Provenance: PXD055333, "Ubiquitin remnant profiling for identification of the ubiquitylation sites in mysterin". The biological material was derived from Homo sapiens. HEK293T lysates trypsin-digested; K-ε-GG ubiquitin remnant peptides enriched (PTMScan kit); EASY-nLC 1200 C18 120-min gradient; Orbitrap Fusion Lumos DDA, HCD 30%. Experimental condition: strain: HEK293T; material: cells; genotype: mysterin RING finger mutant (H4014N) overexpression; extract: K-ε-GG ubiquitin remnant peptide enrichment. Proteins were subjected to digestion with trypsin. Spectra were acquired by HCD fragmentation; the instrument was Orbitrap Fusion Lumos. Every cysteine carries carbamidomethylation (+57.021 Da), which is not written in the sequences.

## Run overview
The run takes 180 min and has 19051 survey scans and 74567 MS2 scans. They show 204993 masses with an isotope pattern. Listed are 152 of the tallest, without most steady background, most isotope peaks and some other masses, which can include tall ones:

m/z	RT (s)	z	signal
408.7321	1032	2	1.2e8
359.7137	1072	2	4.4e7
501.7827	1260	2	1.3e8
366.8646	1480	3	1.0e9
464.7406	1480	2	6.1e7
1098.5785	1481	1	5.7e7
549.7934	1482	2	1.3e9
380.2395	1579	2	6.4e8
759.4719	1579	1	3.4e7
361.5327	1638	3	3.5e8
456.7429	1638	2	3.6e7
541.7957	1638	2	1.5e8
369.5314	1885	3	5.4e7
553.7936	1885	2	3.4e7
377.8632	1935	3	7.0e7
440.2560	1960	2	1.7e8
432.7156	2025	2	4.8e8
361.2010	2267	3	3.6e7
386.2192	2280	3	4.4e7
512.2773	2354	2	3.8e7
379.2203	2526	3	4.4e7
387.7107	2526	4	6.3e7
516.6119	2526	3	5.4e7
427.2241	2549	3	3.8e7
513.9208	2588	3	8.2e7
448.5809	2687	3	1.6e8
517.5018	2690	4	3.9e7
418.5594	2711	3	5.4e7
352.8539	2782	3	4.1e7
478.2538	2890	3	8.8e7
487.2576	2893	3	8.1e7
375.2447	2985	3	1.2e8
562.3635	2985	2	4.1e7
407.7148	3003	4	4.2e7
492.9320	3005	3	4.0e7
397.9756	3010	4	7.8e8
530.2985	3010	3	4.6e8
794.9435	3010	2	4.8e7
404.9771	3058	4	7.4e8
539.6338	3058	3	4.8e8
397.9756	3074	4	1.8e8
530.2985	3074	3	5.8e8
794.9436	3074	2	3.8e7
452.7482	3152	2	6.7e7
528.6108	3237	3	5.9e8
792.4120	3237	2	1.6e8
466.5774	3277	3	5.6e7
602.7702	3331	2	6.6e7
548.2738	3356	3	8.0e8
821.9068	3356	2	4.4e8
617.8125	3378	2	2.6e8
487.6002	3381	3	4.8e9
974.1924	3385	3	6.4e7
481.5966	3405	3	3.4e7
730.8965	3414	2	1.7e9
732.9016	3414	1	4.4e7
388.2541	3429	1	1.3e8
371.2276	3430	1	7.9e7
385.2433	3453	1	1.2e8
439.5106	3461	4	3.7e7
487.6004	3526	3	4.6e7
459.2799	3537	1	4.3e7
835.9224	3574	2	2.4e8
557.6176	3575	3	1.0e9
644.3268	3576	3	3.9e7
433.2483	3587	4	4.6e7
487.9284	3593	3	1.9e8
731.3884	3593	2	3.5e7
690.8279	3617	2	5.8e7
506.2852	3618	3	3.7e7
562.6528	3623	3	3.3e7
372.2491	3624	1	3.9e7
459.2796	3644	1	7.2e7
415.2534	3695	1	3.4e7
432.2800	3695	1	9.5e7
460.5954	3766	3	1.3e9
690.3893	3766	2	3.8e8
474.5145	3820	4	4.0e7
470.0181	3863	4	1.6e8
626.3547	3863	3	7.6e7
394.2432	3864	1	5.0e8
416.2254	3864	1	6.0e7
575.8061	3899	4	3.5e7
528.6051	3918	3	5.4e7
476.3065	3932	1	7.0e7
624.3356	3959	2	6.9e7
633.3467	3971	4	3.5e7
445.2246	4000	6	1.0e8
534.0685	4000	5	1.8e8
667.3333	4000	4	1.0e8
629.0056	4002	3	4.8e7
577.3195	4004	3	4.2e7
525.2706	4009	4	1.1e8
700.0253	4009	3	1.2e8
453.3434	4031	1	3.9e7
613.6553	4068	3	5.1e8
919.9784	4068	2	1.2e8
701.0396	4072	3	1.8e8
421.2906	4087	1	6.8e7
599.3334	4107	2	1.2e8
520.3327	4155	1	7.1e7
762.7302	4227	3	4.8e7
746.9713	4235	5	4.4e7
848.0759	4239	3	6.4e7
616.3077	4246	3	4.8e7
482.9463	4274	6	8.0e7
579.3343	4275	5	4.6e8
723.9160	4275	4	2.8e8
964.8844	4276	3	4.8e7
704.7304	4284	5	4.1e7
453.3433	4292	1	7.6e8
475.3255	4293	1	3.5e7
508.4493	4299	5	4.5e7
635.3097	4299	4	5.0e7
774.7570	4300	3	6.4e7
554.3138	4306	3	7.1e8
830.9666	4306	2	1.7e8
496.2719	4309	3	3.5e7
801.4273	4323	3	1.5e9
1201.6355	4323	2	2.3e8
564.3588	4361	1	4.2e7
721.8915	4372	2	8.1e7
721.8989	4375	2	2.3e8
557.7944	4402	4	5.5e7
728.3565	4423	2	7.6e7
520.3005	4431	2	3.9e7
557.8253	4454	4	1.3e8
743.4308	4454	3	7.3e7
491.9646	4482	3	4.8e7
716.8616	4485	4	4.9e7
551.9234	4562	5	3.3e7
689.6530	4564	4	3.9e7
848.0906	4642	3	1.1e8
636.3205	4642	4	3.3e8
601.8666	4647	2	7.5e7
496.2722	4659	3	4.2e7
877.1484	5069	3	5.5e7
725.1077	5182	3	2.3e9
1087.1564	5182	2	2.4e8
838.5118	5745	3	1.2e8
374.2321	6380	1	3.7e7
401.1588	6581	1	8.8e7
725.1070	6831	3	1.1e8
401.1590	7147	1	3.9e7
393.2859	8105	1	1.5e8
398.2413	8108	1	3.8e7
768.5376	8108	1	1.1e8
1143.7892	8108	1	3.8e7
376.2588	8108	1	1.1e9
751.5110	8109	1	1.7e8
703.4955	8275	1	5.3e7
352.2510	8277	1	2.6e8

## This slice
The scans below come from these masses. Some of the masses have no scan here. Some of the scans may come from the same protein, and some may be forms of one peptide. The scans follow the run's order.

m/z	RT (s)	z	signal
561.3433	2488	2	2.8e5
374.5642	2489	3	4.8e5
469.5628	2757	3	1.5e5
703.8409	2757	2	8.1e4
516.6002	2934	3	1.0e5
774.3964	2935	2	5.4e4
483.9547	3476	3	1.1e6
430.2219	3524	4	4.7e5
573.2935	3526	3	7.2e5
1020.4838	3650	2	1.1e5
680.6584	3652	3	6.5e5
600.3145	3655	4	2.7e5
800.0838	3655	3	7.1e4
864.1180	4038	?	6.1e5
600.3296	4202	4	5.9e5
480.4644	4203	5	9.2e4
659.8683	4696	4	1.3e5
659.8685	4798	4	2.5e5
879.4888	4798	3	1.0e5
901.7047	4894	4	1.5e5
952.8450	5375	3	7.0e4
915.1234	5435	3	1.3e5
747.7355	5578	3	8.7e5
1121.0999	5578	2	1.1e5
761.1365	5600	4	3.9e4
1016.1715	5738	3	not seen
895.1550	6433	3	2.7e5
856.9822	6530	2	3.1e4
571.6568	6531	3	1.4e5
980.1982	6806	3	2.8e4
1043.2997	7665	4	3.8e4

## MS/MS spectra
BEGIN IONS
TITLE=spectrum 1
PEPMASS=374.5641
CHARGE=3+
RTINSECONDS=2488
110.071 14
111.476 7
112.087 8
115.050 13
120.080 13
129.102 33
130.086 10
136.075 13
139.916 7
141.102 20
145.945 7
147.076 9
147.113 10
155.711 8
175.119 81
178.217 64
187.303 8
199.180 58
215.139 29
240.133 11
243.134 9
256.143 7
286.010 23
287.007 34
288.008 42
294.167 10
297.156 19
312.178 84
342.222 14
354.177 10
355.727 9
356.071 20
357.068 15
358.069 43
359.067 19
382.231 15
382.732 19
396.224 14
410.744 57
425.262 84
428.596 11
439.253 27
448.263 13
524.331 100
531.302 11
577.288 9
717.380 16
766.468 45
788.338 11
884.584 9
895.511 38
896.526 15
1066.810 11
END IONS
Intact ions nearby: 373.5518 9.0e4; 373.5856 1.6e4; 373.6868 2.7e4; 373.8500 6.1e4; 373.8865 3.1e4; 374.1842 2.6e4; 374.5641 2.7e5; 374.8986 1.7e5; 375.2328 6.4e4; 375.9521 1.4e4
Candidates, best first:
1. IIEK[GG]VIHR (confident, 99%)
Protein: DNA replication licensing factor MCM6 (MCM6, Q14566)
Labelled peaks:
110.071: imm. H
112.087: imm. R-NH3
175.119: y(1)
199.180: a(2)
215.139: IE-CO internal
243.134: IE internal
294.167: y(2)-H2O
312.178: y(2)
425.262: y(3)
439.253: y(6)-H2O 2+
448.263: y(6) 2+
524.331: y(4)
766.468: y(5)
895.511: y(6)

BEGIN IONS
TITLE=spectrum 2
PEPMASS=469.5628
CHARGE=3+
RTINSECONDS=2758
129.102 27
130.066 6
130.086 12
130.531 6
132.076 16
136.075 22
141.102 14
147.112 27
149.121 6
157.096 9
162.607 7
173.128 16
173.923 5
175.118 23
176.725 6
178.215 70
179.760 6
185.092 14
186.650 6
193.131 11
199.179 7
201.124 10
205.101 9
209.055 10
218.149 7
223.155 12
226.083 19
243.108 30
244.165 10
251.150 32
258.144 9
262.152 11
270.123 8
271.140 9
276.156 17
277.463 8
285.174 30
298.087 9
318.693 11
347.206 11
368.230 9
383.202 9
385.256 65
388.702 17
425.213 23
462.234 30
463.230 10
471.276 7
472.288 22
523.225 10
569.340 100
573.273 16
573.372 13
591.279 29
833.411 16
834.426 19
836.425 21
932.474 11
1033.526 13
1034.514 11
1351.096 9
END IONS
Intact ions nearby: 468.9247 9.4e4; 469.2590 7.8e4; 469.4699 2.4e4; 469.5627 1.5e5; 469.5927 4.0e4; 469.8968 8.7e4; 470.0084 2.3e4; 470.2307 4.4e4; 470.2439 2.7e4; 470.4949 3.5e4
Candidates, best first:
1. NQMTVK[GG]EWEK (confident, 99%)
Protein: DNA replication licensing factor MCM6 (MCM6, Q14566)
Labelled peaks:
129.102: y(1)-H2O
130.066: y(2)-NH3 2+
130.086: y(1)-NH3
147.112: y(1)
226.083: b(2)-NH3
243.108: b(2)
258.144: y(2)-H2O
276.156: y(2)
462.234: y(3)
573.273: y(4)-H2O
591.279: y(4)
833.411: y(5)
932.474: y(6)
1033.526: y(7)

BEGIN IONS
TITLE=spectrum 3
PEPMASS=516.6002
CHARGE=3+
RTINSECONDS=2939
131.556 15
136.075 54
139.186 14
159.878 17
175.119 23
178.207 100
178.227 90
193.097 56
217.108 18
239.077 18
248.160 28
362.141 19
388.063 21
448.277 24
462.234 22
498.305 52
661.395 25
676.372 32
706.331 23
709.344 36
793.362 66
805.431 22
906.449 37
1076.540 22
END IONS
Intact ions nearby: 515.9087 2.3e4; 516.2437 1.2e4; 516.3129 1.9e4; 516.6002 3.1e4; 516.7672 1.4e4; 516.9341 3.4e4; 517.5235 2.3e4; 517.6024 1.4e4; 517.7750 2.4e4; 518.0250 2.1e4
Candidates, best first:
1. LQETGLLSK[GG]CER (fairly confident, 90%)
Protein: Histone deacetylase 5 (HDAC5, Q9UQL6)
Labelled peaks:
175.119: y(1)
706.331: y(4)
709.344: y(11)-NH3 2+
793.362: y(5)
906.449: y(6)
1076.540: y(8)

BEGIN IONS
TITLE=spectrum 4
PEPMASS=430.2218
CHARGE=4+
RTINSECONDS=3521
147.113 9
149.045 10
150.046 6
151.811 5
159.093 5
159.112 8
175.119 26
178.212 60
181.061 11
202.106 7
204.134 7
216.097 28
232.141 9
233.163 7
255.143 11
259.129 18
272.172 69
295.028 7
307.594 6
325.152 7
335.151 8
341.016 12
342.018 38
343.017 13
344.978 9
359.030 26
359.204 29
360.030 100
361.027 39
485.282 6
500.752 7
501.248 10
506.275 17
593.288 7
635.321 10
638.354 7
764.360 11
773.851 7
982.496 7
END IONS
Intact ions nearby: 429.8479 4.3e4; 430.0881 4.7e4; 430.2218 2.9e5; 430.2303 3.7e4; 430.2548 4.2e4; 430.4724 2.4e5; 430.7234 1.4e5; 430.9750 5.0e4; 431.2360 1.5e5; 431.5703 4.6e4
Candidates, best first:
1. SQFLK[GG]HVEEFSPR (confident, 99%)
Protein: DNA replication licensing factor MCM6 (MCM6, Q14566)
Labelled peaks:
175.119: y(1)
216.097: b(2)
255.143: y(2)-NH3
272.172: y(2)
359.204: y(3)
500.752: y(8) 2+
506.275: y(4)
635.321: y(5)
764.360: y(6)

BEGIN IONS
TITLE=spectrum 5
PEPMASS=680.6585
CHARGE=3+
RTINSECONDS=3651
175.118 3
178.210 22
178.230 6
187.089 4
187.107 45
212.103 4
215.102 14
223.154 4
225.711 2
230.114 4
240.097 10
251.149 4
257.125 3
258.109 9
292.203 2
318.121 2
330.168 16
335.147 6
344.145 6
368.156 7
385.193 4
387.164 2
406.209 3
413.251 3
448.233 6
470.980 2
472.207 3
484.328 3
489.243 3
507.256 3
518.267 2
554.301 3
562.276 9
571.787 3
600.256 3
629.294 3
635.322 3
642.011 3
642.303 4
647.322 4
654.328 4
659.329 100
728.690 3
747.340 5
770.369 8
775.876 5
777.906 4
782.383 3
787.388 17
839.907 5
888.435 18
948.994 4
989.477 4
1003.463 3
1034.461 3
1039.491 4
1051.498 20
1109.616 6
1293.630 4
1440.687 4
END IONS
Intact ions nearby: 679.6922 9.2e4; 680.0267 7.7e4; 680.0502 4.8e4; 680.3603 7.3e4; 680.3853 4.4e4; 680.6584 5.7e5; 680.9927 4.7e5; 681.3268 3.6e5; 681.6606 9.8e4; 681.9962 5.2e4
Candidates, best first:
1. DVEQQFK[GG]YTQPNICR (confident, 99%)
Protein: DNA replication licensing factor MCM6 (MCM6, Q14566)
Labelled peaks:
175.118: y(1)
187.107: a(2)
212.103: PN internal
215.102: b(2)
230.114: TQ internal
240.097: EQ-H2O internal
257.125: QQ internal
258.109: EQ internal
318.121: y(2)-NH3
330.168: y(5) 2+
335.147: y(2)
344.145: b(3)
406.209: K[GG]Y internal
448.233: y(3)
472.207: b(4)
489.243: K[GG]YT-H2O internal
507.256: K[GG]YT internal
562.276: y(4)
642.303: y(5)-NH3
647.322: y(9) 2+
654.328: FK[GG]YT internal
659.329: y(5)
775.876: y(11)-H2O 2+
787.388: y(6)
839.907: y(12)-H2O 2+
888.435: y(7)
989.477: b(7)
1051.498: y(8)
1293.630: y(9)

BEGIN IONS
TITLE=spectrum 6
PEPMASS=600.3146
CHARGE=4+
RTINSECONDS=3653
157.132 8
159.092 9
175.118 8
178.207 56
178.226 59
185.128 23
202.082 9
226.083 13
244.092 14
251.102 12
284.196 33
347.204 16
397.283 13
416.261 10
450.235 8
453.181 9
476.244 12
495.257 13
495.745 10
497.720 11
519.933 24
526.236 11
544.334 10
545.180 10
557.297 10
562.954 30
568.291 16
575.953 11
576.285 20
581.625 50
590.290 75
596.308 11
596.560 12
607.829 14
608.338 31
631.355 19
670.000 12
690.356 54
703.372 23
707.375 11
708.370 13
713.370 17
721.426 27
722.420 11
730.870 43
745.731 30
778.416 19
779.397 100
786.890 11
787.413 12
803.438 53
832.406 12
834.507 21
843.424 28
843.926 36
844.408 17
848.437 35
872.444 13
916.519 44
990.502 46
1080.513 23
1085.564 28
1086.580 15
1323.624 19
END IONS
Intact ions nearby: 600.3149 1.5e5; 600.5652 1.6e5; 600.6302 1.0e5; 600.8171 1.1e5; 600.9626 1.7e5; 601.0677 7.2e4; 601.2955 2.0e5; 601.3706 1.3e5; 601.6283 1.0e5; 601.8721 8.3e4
Candidates, best first:
1. YGLK[GG]HLTEEKPDGLINEATR (confident, 98%)
Protein: Zinc-regulated GTPase metalloprotein activator 1A (ZNG1A, Q9BRT8) (or a close relative)
Labelled peaks:
175.118: y(1)
284.196: GLI internal
347.204: y(3)
476.244: y(4)
590.290: y(5)
703.372: y(6)
708.370: b(18) 3+
713.370: b(5)
745.731: y(19) 3+
786.890: y(14) 2+
843.424: y(15) 2+
843.926: y(15) 2+ isotope
848.437: b(14) 2+
1085.564: y(10)

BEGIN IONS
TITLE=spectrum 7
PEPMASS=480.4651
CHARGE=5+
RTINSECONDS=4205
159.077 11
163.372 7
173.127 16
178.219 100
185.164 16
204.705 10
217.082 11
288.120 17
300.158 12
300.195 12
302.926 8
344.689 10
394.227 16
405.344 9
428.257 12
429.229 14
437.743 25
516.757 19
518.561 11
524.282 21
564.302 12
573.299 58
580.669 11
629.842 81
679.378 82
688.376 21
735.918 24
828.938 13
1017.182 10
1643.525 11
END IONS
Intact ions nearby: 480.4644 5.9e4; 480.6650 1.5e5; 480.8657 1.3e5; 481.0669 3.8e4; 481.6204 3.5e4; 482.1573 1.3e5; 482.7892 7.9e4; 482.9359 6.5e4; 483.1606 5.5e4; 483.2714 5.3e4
Candidates, best first:
1. EGLK[GG]VTDAIVLLDREQGGKDK (fairly confident, 90%)
Protein: Uridine 5'-monophosphate synthase (UMPS, P11172)
Labelled peaks:
159.077: a(2)
217.082: TD internal
288.120: TDA internal
300.158: b(3)
516.757: y(9) 2+
524.282: b(4)-H2O
573.299: y(10) 2+
629.842: y(11) 2+
679.378: y(12) 2+
735.918: y(13) 2+

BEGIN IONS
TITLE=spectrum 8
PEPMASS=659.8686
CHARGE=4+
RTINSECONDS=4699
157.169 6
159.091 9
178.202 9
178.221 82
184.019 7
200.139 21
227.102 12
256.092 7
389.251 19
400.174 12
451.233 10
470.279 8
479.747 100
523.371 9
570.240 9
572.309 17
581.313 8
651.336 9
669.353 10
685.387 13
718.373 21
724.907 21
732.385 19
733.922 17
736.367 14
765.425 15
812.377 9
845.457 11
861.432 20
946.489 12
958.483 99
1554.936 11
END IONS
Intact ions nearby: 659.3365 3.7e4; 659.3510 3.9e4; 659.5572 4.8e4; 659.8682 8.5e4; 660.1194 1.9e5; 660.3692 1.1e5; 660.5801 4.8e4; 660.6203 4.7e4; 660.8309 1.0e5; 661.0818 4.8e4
Candidates, best first:
1. QVALADAILINKTDLVPEEDVK[GG]K (leaning, 80%)
2. QVALADAILINKTDLVPEEDVKK[GG] (doubtful, 10%)
Protein: Zinc-regulated GTPase metalloprotein activator 1A (ZNG1A, Q9BRT8) (or a close relative)
Labelled peaks (best match):
200.139: a(2)
227.102: PE internal
389.251: y(2)
479.747: y(7) 2+
570.240: PEEDV internal
581.313: y(14) 3+
651.336: b(7)-H2O
669.353: b(7)
724.907: b(14)-H2O 2+
732.385: y(5)
733.922: b(14) 2+
765.425: b(8)-NH3
812.377: PEEDVK[GG] internal
861.432: y(6)
958.483: y(7)

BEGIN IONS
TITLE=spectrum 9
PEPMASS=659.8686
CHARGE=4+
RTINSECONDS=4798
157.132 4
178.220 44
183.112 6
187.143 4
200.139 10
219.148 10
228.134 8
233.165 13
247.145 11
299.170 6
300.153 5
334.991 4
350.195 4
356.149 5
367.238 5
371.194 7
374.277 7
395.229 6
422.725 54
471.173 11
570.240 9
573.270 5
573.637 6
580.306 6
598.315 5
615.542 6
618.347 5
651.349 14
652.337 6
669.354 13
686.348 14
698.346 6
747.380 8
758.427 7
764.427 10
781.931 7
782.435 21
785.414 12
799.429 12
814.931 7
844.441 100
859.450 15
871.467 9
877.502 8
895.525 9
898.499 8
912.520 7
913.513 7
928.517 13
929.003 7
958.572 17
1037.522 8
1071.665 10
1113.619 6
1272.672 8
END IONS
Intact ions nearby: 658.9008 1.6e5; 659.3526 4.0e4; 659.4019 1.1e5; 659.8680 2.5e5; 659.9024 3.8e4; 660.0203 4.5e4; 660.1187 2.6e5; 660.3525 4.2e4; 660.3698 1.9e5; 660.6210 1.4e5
Candidates, best first:
1. QVALADAILINK[GG]TDLVPEEDVKK (confident, 99%)
Protein: Zinc-regulated GTPase metalloprotein activator 1A (ZNG1A, Q9BRT8) (or a close relative)
Labelled peaks:
200.139: a(2)
228.134: b(2)
299.170: b(3)
300.153: LAD internal
371.194: ALAD internal
374.277: y(3)
395.229: b(4)-NH3
422.725: y(7) 2+
471.173: PEED internal
570.240: PEEDV internal
580.306: b(6)-H2O
598.315: b(6)
618.347: y(5)
651.349: b(7)-H2O
652.337: b(7)-NH3
669.354: b(7)
747.380: y(6)
764.427: b(8)-H2O
781.931: b(14)-H2O 2+
782.435: b(8)
814.931: y(13) 2+
844.441: y(7)
871.467: y(14) 2+
877.502: b(9)-H2O
895.525: b(9)
1272.672: y(11)

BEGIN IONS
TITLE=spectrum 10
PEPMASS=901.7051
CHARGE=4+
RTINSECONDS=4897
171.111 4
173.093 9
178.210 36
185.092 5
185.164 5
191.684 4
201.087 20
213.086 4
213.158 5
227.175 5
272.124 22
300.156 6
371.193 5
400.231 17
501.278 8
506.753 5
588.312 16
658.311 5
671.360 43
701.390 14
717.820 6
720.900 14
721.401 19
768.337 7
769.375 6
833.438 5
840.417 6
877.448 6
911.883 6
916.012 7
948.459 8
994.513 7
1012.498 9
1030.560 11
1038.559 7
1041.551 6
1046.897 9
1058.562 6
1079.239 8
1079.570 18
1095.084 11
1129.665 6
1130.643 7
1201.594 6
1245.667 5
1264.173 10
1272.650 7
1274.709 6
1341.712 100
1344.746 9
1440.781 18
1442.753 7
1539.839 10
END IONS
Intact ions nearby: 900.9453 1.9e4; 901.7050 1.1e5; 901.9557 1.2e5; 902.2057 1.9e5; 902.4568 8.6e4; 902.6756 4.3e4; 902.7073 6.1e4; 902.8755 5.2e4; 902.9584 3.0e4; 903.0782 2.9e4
Candidates, best first:
1. AEAVESAQAGDKCDFTGTLIVVPDVSK[GG]LSTPGAR (fairly confident, 90%)
Protein: DNA replication licensing factor MCM6 (MCM6, Q14566)
Labelled peaks:
171.111: AV internal
173.093: a(2)
185.092: PD-CO internal
185.164: IV-CO internal
201.087: b(2)
213.086: PD internal
213.158: IV internal
227.175: LI internal
272.124: b(3)
300.156: EAV internal
371.193: b(4)
400.231: y(4)
501.278: y(5)
588.312: y(6)
658.311: b(7)
671.360: y(12) 2+
701.390: y(7)
720.900: y(13) 2+
721.401: y(13) 2+ isotope
1030.560: y(9)
1341.712: y(12)
1440.781: y(13)
1539.839: y(14)

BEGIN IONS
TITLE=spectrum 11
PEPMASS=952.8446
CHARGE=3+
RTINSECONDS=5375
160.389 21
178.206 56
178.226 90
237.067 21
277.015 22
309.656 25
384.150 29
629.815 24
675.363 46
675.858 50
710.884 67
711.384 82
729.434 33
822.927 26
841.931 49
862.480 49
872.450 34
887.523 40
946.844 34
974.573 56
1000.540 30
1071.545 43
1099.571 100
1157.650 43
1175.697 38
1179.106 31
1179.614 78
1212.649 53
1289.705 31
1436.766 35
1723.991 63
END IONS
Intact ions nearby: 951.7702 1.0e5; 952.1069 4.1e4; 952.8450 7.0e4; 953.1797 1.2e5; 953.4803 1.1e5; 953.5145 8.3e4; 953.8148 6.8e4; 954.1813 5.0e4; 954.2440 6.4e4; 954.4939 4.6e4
Candidates, best first:
1. SRVDLSNVLDLHAFDSLSGISLQK[GG]K (leaning, 75%)
2. SRVDLSNVLDLHAFDSLSGISLQKK[GG] (doubtful, 15%)
Protein: Zinc-regulated GTPase metalloprotein activator 1A (ZNG1A, Q9BRT8) (or a close relative)
Labelled peaks (best match):
675.363: b(12) 2+
710.884: b(13) 2+
711.384: b(13) 2+ isotope
822.927: y(14) 2+
841.931: b(15) 2+
887.523: y(7)
946.844: parent-H2O 3+
974.573: y(8)
1099.571: b(10)
1157.650: y(10)-NH3
1212.649: b(11)
1289.705: y(11)
1436.766: y(12)

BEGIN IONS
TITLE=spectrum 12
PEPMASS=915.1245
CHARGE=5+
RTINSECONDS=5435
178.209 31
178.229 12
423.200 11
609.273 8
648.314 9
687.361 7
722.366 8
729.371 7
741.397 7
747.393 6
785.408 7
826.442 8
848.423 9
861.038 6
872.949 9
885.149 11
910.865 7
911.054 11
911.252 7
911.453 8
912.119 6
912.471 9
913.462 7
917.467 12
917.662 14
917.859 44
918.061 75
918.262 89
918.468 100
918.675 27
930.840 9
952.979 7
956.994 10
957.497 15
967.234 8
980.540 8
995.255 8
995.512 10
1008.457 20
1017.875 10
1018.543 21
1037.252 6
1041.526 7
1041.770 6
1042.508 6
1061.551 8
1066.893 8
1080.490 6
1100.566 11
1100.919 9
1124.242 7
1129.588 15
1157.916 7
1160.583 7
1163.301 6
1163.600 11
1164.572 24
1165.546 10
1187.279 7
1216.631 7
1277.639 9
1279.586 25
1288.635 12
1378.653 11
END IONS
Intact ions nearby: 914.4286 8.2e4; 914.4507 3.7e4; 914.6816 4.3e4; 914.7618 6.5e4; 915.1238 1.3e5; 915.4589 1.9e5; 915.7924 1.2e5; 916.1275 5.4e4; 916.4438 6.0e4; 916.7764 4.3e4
Candidates, best first: unidentified

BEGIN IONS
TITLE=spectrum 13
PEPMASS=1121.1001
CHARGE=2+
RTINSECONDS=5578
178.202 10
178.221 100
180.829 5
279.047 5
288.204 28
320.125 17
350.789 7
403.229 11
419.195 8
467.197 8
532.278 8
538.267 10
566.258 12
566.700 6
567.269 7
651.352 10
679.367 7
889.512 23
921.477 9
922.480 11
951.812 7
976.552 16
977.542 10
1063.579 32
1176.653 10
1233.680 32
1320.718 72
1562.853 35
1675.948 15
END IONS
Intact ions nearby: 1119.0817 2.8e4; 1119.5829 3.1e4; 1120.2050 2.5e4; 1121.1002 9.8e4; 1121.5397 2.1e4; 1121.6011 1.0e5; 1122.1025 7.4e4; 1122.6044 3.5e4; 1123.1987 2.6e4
Candidates, best first:
1. FGDFVLK[GG]SGLSSPIYIDLR (confident, 99%)
Protein: Uridine 5'-monophosphate synthase (UMPS, P11172)
Labelled peaks:
288.204: y(2)
320.125: b(3)
403.229: y(3)
419.195: GDFV internal
467.197: b(4)
538.267: a(5)
566.258: b(5)
679.367: y(5)
889.512: y(7)
921.477: b(7)
976.552: y(8)
1063.579: y(9)
1176.653: y(10)
1233.680: y(11)
1320.718: y(12)
1562.853: y(13)
1675.948: y(14)

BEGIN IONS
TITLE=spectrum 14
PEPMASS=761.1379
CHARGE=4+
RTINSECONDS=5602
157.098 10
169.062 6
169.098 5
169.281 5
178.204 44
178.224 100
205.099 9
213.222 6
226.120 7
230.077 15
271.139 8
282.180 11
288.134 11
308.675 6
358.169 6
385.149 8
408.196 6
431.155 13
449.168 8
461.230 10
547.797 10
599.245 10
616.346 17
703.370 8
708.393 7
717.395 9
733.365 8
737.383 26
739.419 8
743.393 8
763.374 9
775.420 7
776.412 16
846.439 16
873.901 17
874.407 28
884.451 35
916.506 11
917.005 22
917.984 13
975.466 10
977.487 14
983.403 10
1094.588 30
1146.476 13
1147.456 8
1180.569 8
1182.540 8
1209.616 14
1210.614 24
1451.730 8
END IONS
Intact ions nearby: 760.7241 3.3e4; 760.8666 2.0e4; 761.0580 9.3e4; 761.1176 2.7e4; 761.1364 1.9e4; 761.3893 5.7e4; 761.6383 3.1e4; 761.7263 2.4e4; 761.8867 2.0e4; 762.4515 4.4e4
Candidates, best first:
1. DK[GG]SQQVIVQGVHELYDLEETPVSWK (fairly confident, 90%)
Protein: Zinc-regulated GTPase metalloprotein activator 1A (ZNG1A, Q9BRT8) (or a close relative)
Labelled peaks:
308.675: y(5) 2+
358.169: b(2)
616.346: y(5)
717.395: y(6)
846.439: y(7)
975.466: y(8)
977.487: b(16) 2+

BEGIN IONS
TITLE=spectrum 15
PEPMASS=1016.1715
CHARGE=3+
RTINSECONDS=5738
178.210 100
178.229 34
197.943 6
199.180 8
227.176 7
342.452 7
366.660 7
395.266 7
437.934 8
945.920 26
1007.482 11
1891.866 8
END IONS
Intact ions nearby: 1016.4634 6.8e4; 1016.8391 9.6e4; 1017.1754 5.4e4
Candidates, best first:
1. ILLSVVSMLAEPNDESGANVDASK[GG]MWR (tentative, 60%)
Protein: Ubiquitin-conjugating enzyme E2 G2 (UBE2G2, P60604), if the peptide is right
Labelled peaks:
199.180: a(2)
227.176: b(2)
945.920: y(16) 2+
1007.482: y(7)

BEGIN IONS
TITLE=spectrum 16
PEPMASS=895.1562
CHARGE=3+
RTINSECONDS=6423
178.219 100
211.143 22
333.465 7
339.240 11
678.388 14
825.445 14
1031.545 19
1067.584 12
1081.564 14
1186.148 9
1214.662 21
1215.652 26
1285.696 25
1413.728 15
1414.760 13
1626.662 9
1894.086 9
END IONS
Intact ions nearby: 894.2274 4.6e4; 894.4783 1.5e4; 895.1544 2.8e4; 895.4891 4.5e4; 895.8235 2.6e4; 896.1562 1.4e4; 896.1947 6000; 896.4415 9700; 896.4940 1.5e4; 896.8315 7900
Candidates, best first:
1. AALGPLVTGLYDVQAFK[GG]FGDFVLK (fairly confident, 90%)
Protein: Uridine 5'-monophosphate synthase (UMPS, P11172)
Labelled peaks:
678.388: y(6)
825.445: y(7)
1031.545: y(17) 2+
1067.584: y(8)
1186.148: y(20) 2+
1214.662: y(9)
1285.696: y(10)
1413.728: y(11)

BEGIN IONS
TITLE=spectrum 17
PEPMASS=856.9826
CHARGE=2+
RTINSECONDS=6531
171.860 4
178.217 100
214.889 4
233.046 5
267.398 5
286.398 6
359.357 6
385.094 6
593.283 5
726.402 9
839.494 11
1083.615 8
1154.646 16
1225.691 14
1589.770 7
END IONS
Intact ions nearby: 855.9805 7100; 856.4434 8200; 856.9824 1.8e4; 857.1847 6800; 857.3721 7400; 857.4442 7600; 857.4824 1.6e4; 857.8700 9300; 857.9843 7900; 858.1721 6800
Candidates, best first:
1. LSSSLAAMLIGILHMR (fairly confident, 90%)
Protein: Testis-expressed protein 10 (TEX10, Q9NXF1)
Labelled peaks:
726.402: y(6)
839.494: y(7)
1083.615: y(9)
1154.646: y(10)
1225.691: y(11)

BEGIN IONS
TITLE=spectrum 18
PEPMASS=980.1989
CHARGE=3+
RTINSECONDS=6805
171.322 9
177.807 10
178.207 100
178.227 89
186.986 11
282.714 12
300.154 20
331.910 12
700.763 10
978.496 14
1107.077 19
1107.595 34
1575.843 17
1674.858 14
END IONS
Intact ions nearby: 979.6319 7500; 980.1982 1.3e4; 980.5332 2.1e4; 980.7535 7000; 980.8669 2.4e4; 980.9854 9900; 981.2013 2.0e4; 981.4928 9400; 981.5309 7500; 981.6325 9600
Candidates, best first:
1. VAELAELPVDNLVIK[GG]EITQEMQTLK (tentative, 60%)
Protein: Spatacsin (SPG11, Q96JI7), if the peptide is right
Labelled peaks:
300.154: b(3)
978.496: y(8)
1107.077: y(18) 2+
1575.843: y(12)

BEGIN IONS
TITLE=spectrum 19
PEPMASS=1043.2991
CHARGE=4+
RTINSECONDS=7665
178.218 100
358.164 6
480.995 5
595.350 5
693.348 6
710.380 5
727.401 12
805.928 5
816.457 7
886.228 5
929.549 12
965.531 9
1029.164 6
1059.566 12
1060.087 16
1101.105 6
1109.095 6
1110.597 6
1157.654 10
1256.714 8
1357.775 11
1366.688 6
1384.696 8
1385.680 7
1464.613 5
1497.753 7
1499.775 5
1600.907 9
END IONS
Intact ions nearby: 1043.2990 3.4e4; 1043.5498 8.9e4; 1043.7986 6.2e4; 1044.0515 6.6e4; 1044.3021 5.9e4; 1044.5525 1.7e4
Candidates, best first:
1. LVEGTINPGETCLIIEDVVTSGSSVLETVEVLQK[GG]EGLK (fairly confident, 90%)
Protein: Uridine 5'-monophosphate synthase (UMPS, P11172)
Labelled peaks:
358.164: IED internal
595.350: b(6)-H2O
710.380: b(7)-NH3
727.401: b(7)
816.457: y(6)
929.549: y(7)
965.531: y(17) 2+
1059.566: y(19) 2+
1109.095: y(20) 2+
1157.654: y(9)
1256.714: y(10)
1357.775: y(11)
1366.688: b(13)-H2O
1384.696: b(13)
1497.753: b(14)

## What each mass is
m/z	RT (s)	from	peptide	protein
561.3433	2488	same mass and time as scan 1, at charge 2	IIEK[GG]VIHR	MCM6
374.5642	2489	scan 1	IIEK[GG]VIHR	MCM6
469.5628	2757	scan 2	NQMTVK[GG]EWEK	MCM6
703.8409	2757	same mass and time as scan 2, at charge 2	NQMTVK[GG]EWEK	MCM6
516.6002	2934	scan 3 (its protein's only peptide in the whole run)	LQETGLLSK[GG]CER	HDAC5 (rests on one peptide)
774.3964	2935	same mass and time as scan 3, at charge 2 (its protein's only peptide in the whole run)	LQETGLLSK[GG]CER	HDAC5 (rests on one peptide)
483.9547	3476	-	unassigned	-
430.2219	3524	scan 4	SQFLK[GG]HVEEFSPR	MCM6
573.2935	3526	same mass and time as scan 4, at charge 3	SQFLK[GG]HVEEFSPR	MCM6
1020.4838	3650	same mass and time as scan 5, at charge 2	DVEQQFK[GG]YTQPNICR	MCM6
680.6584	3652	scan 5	DVEQQFK[GG]YTQPNICR	MCM6
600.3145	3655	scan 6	YGLK[GG]HLTEEKPDGLINEATR	ZNG1A (or a close relative)
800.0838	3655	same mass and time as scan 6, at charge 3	YGLK[GG]HLTEEKPDGLINEATR	ZNG1A (or a close relative)
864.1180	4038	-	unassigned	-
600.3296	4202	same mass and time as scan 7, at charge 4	EGLK[GG]VTDAIVLLDREQGGKDK	UMPS
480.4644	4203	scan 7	EGLK[GG]VTDAIVLLDREQGGKDK	UMPS
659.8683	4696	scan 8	QVALADAILINKTDLVPEEDVK[GG]K (site uncertain)	ZNG1A (or a close relative)
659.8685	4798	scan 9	QVALADAILINK[GG]TDLVPEEDVKK	ZNG1A (or a close relative)
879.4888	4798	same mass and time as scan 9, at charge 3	QVALADAILINK[GG]TDLVPEEDVKK	ZNG1A (or a close relative)
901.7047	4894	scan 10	AEAVESAQAGDKCDFTGTLIVVPDVSK[GG]LSTPGAR	MCM6
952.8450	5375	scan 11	SRVDLSNVLDLHAFDSLSGISLQK[GG]K (site uncertain)	ZNG1A (or a close relative)
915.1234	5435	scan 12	unassigned	-
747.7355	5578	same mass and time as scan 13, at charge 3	FGDFVLK[GG]SGLSSPIYIDLR	UMPS
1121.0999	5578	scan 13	FGDFVLK[GG]SGLSSPIYIDLR	UMPS
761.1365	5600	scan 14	DK[GG]SQQVIVQGVHELYDLEETPVSWK	ZNG1A (or a close relative)
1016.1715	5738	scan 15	ILLSVVSMLAEPNDESGANVDASK[GG]MWR (uncertain)	UBE2G2, if the peptide is right
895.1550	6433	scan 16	AALGPLVTGLYDVQAFK[GG]FGDFVLK	UMPS
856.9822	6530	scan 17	LSSSLAAMLIGILHMR	TEX10
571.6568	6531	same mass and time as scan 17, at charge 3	LSSSLAAMLIGILHMR	TEX10
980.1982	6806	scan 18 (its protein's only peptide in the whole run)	VAELAELPVDNLVIK[GG]EITQEMQTLK (uncertain)	SPG11, if the peptide is right (rests on one peptide)
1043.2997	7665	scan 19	LVEGTINPGETCLIIEDVVTSGSSVLETVEVLQK[GG]EGLK	UMPS

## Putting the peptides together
- Scans 1, 2, 4, 5 and 10: 5 peptides of DNA replication licensing factor MCM6 (MCM6, Q14566). These scans cover residues 167-181, 230-263, 327-336, 403-415 and 772-779 of its 821 residues.
- Scans 6, 8, 9, 11 and 14: 4 peptides of Zinc-regulated GTPase metalloprotein activator 1A (ZNG1A, Q9BRT8). These scans cover residues 173-215, 235-259 and 324-348 of its 395 residues. Each could also come from a close relative.
- Scans 7, 13, 16 and 19: 4 peptides of Uridine 5'-monophosphate synthase (UMPS, P11172). These scans cover residues 6-41 and 108-162 of its 480 residues.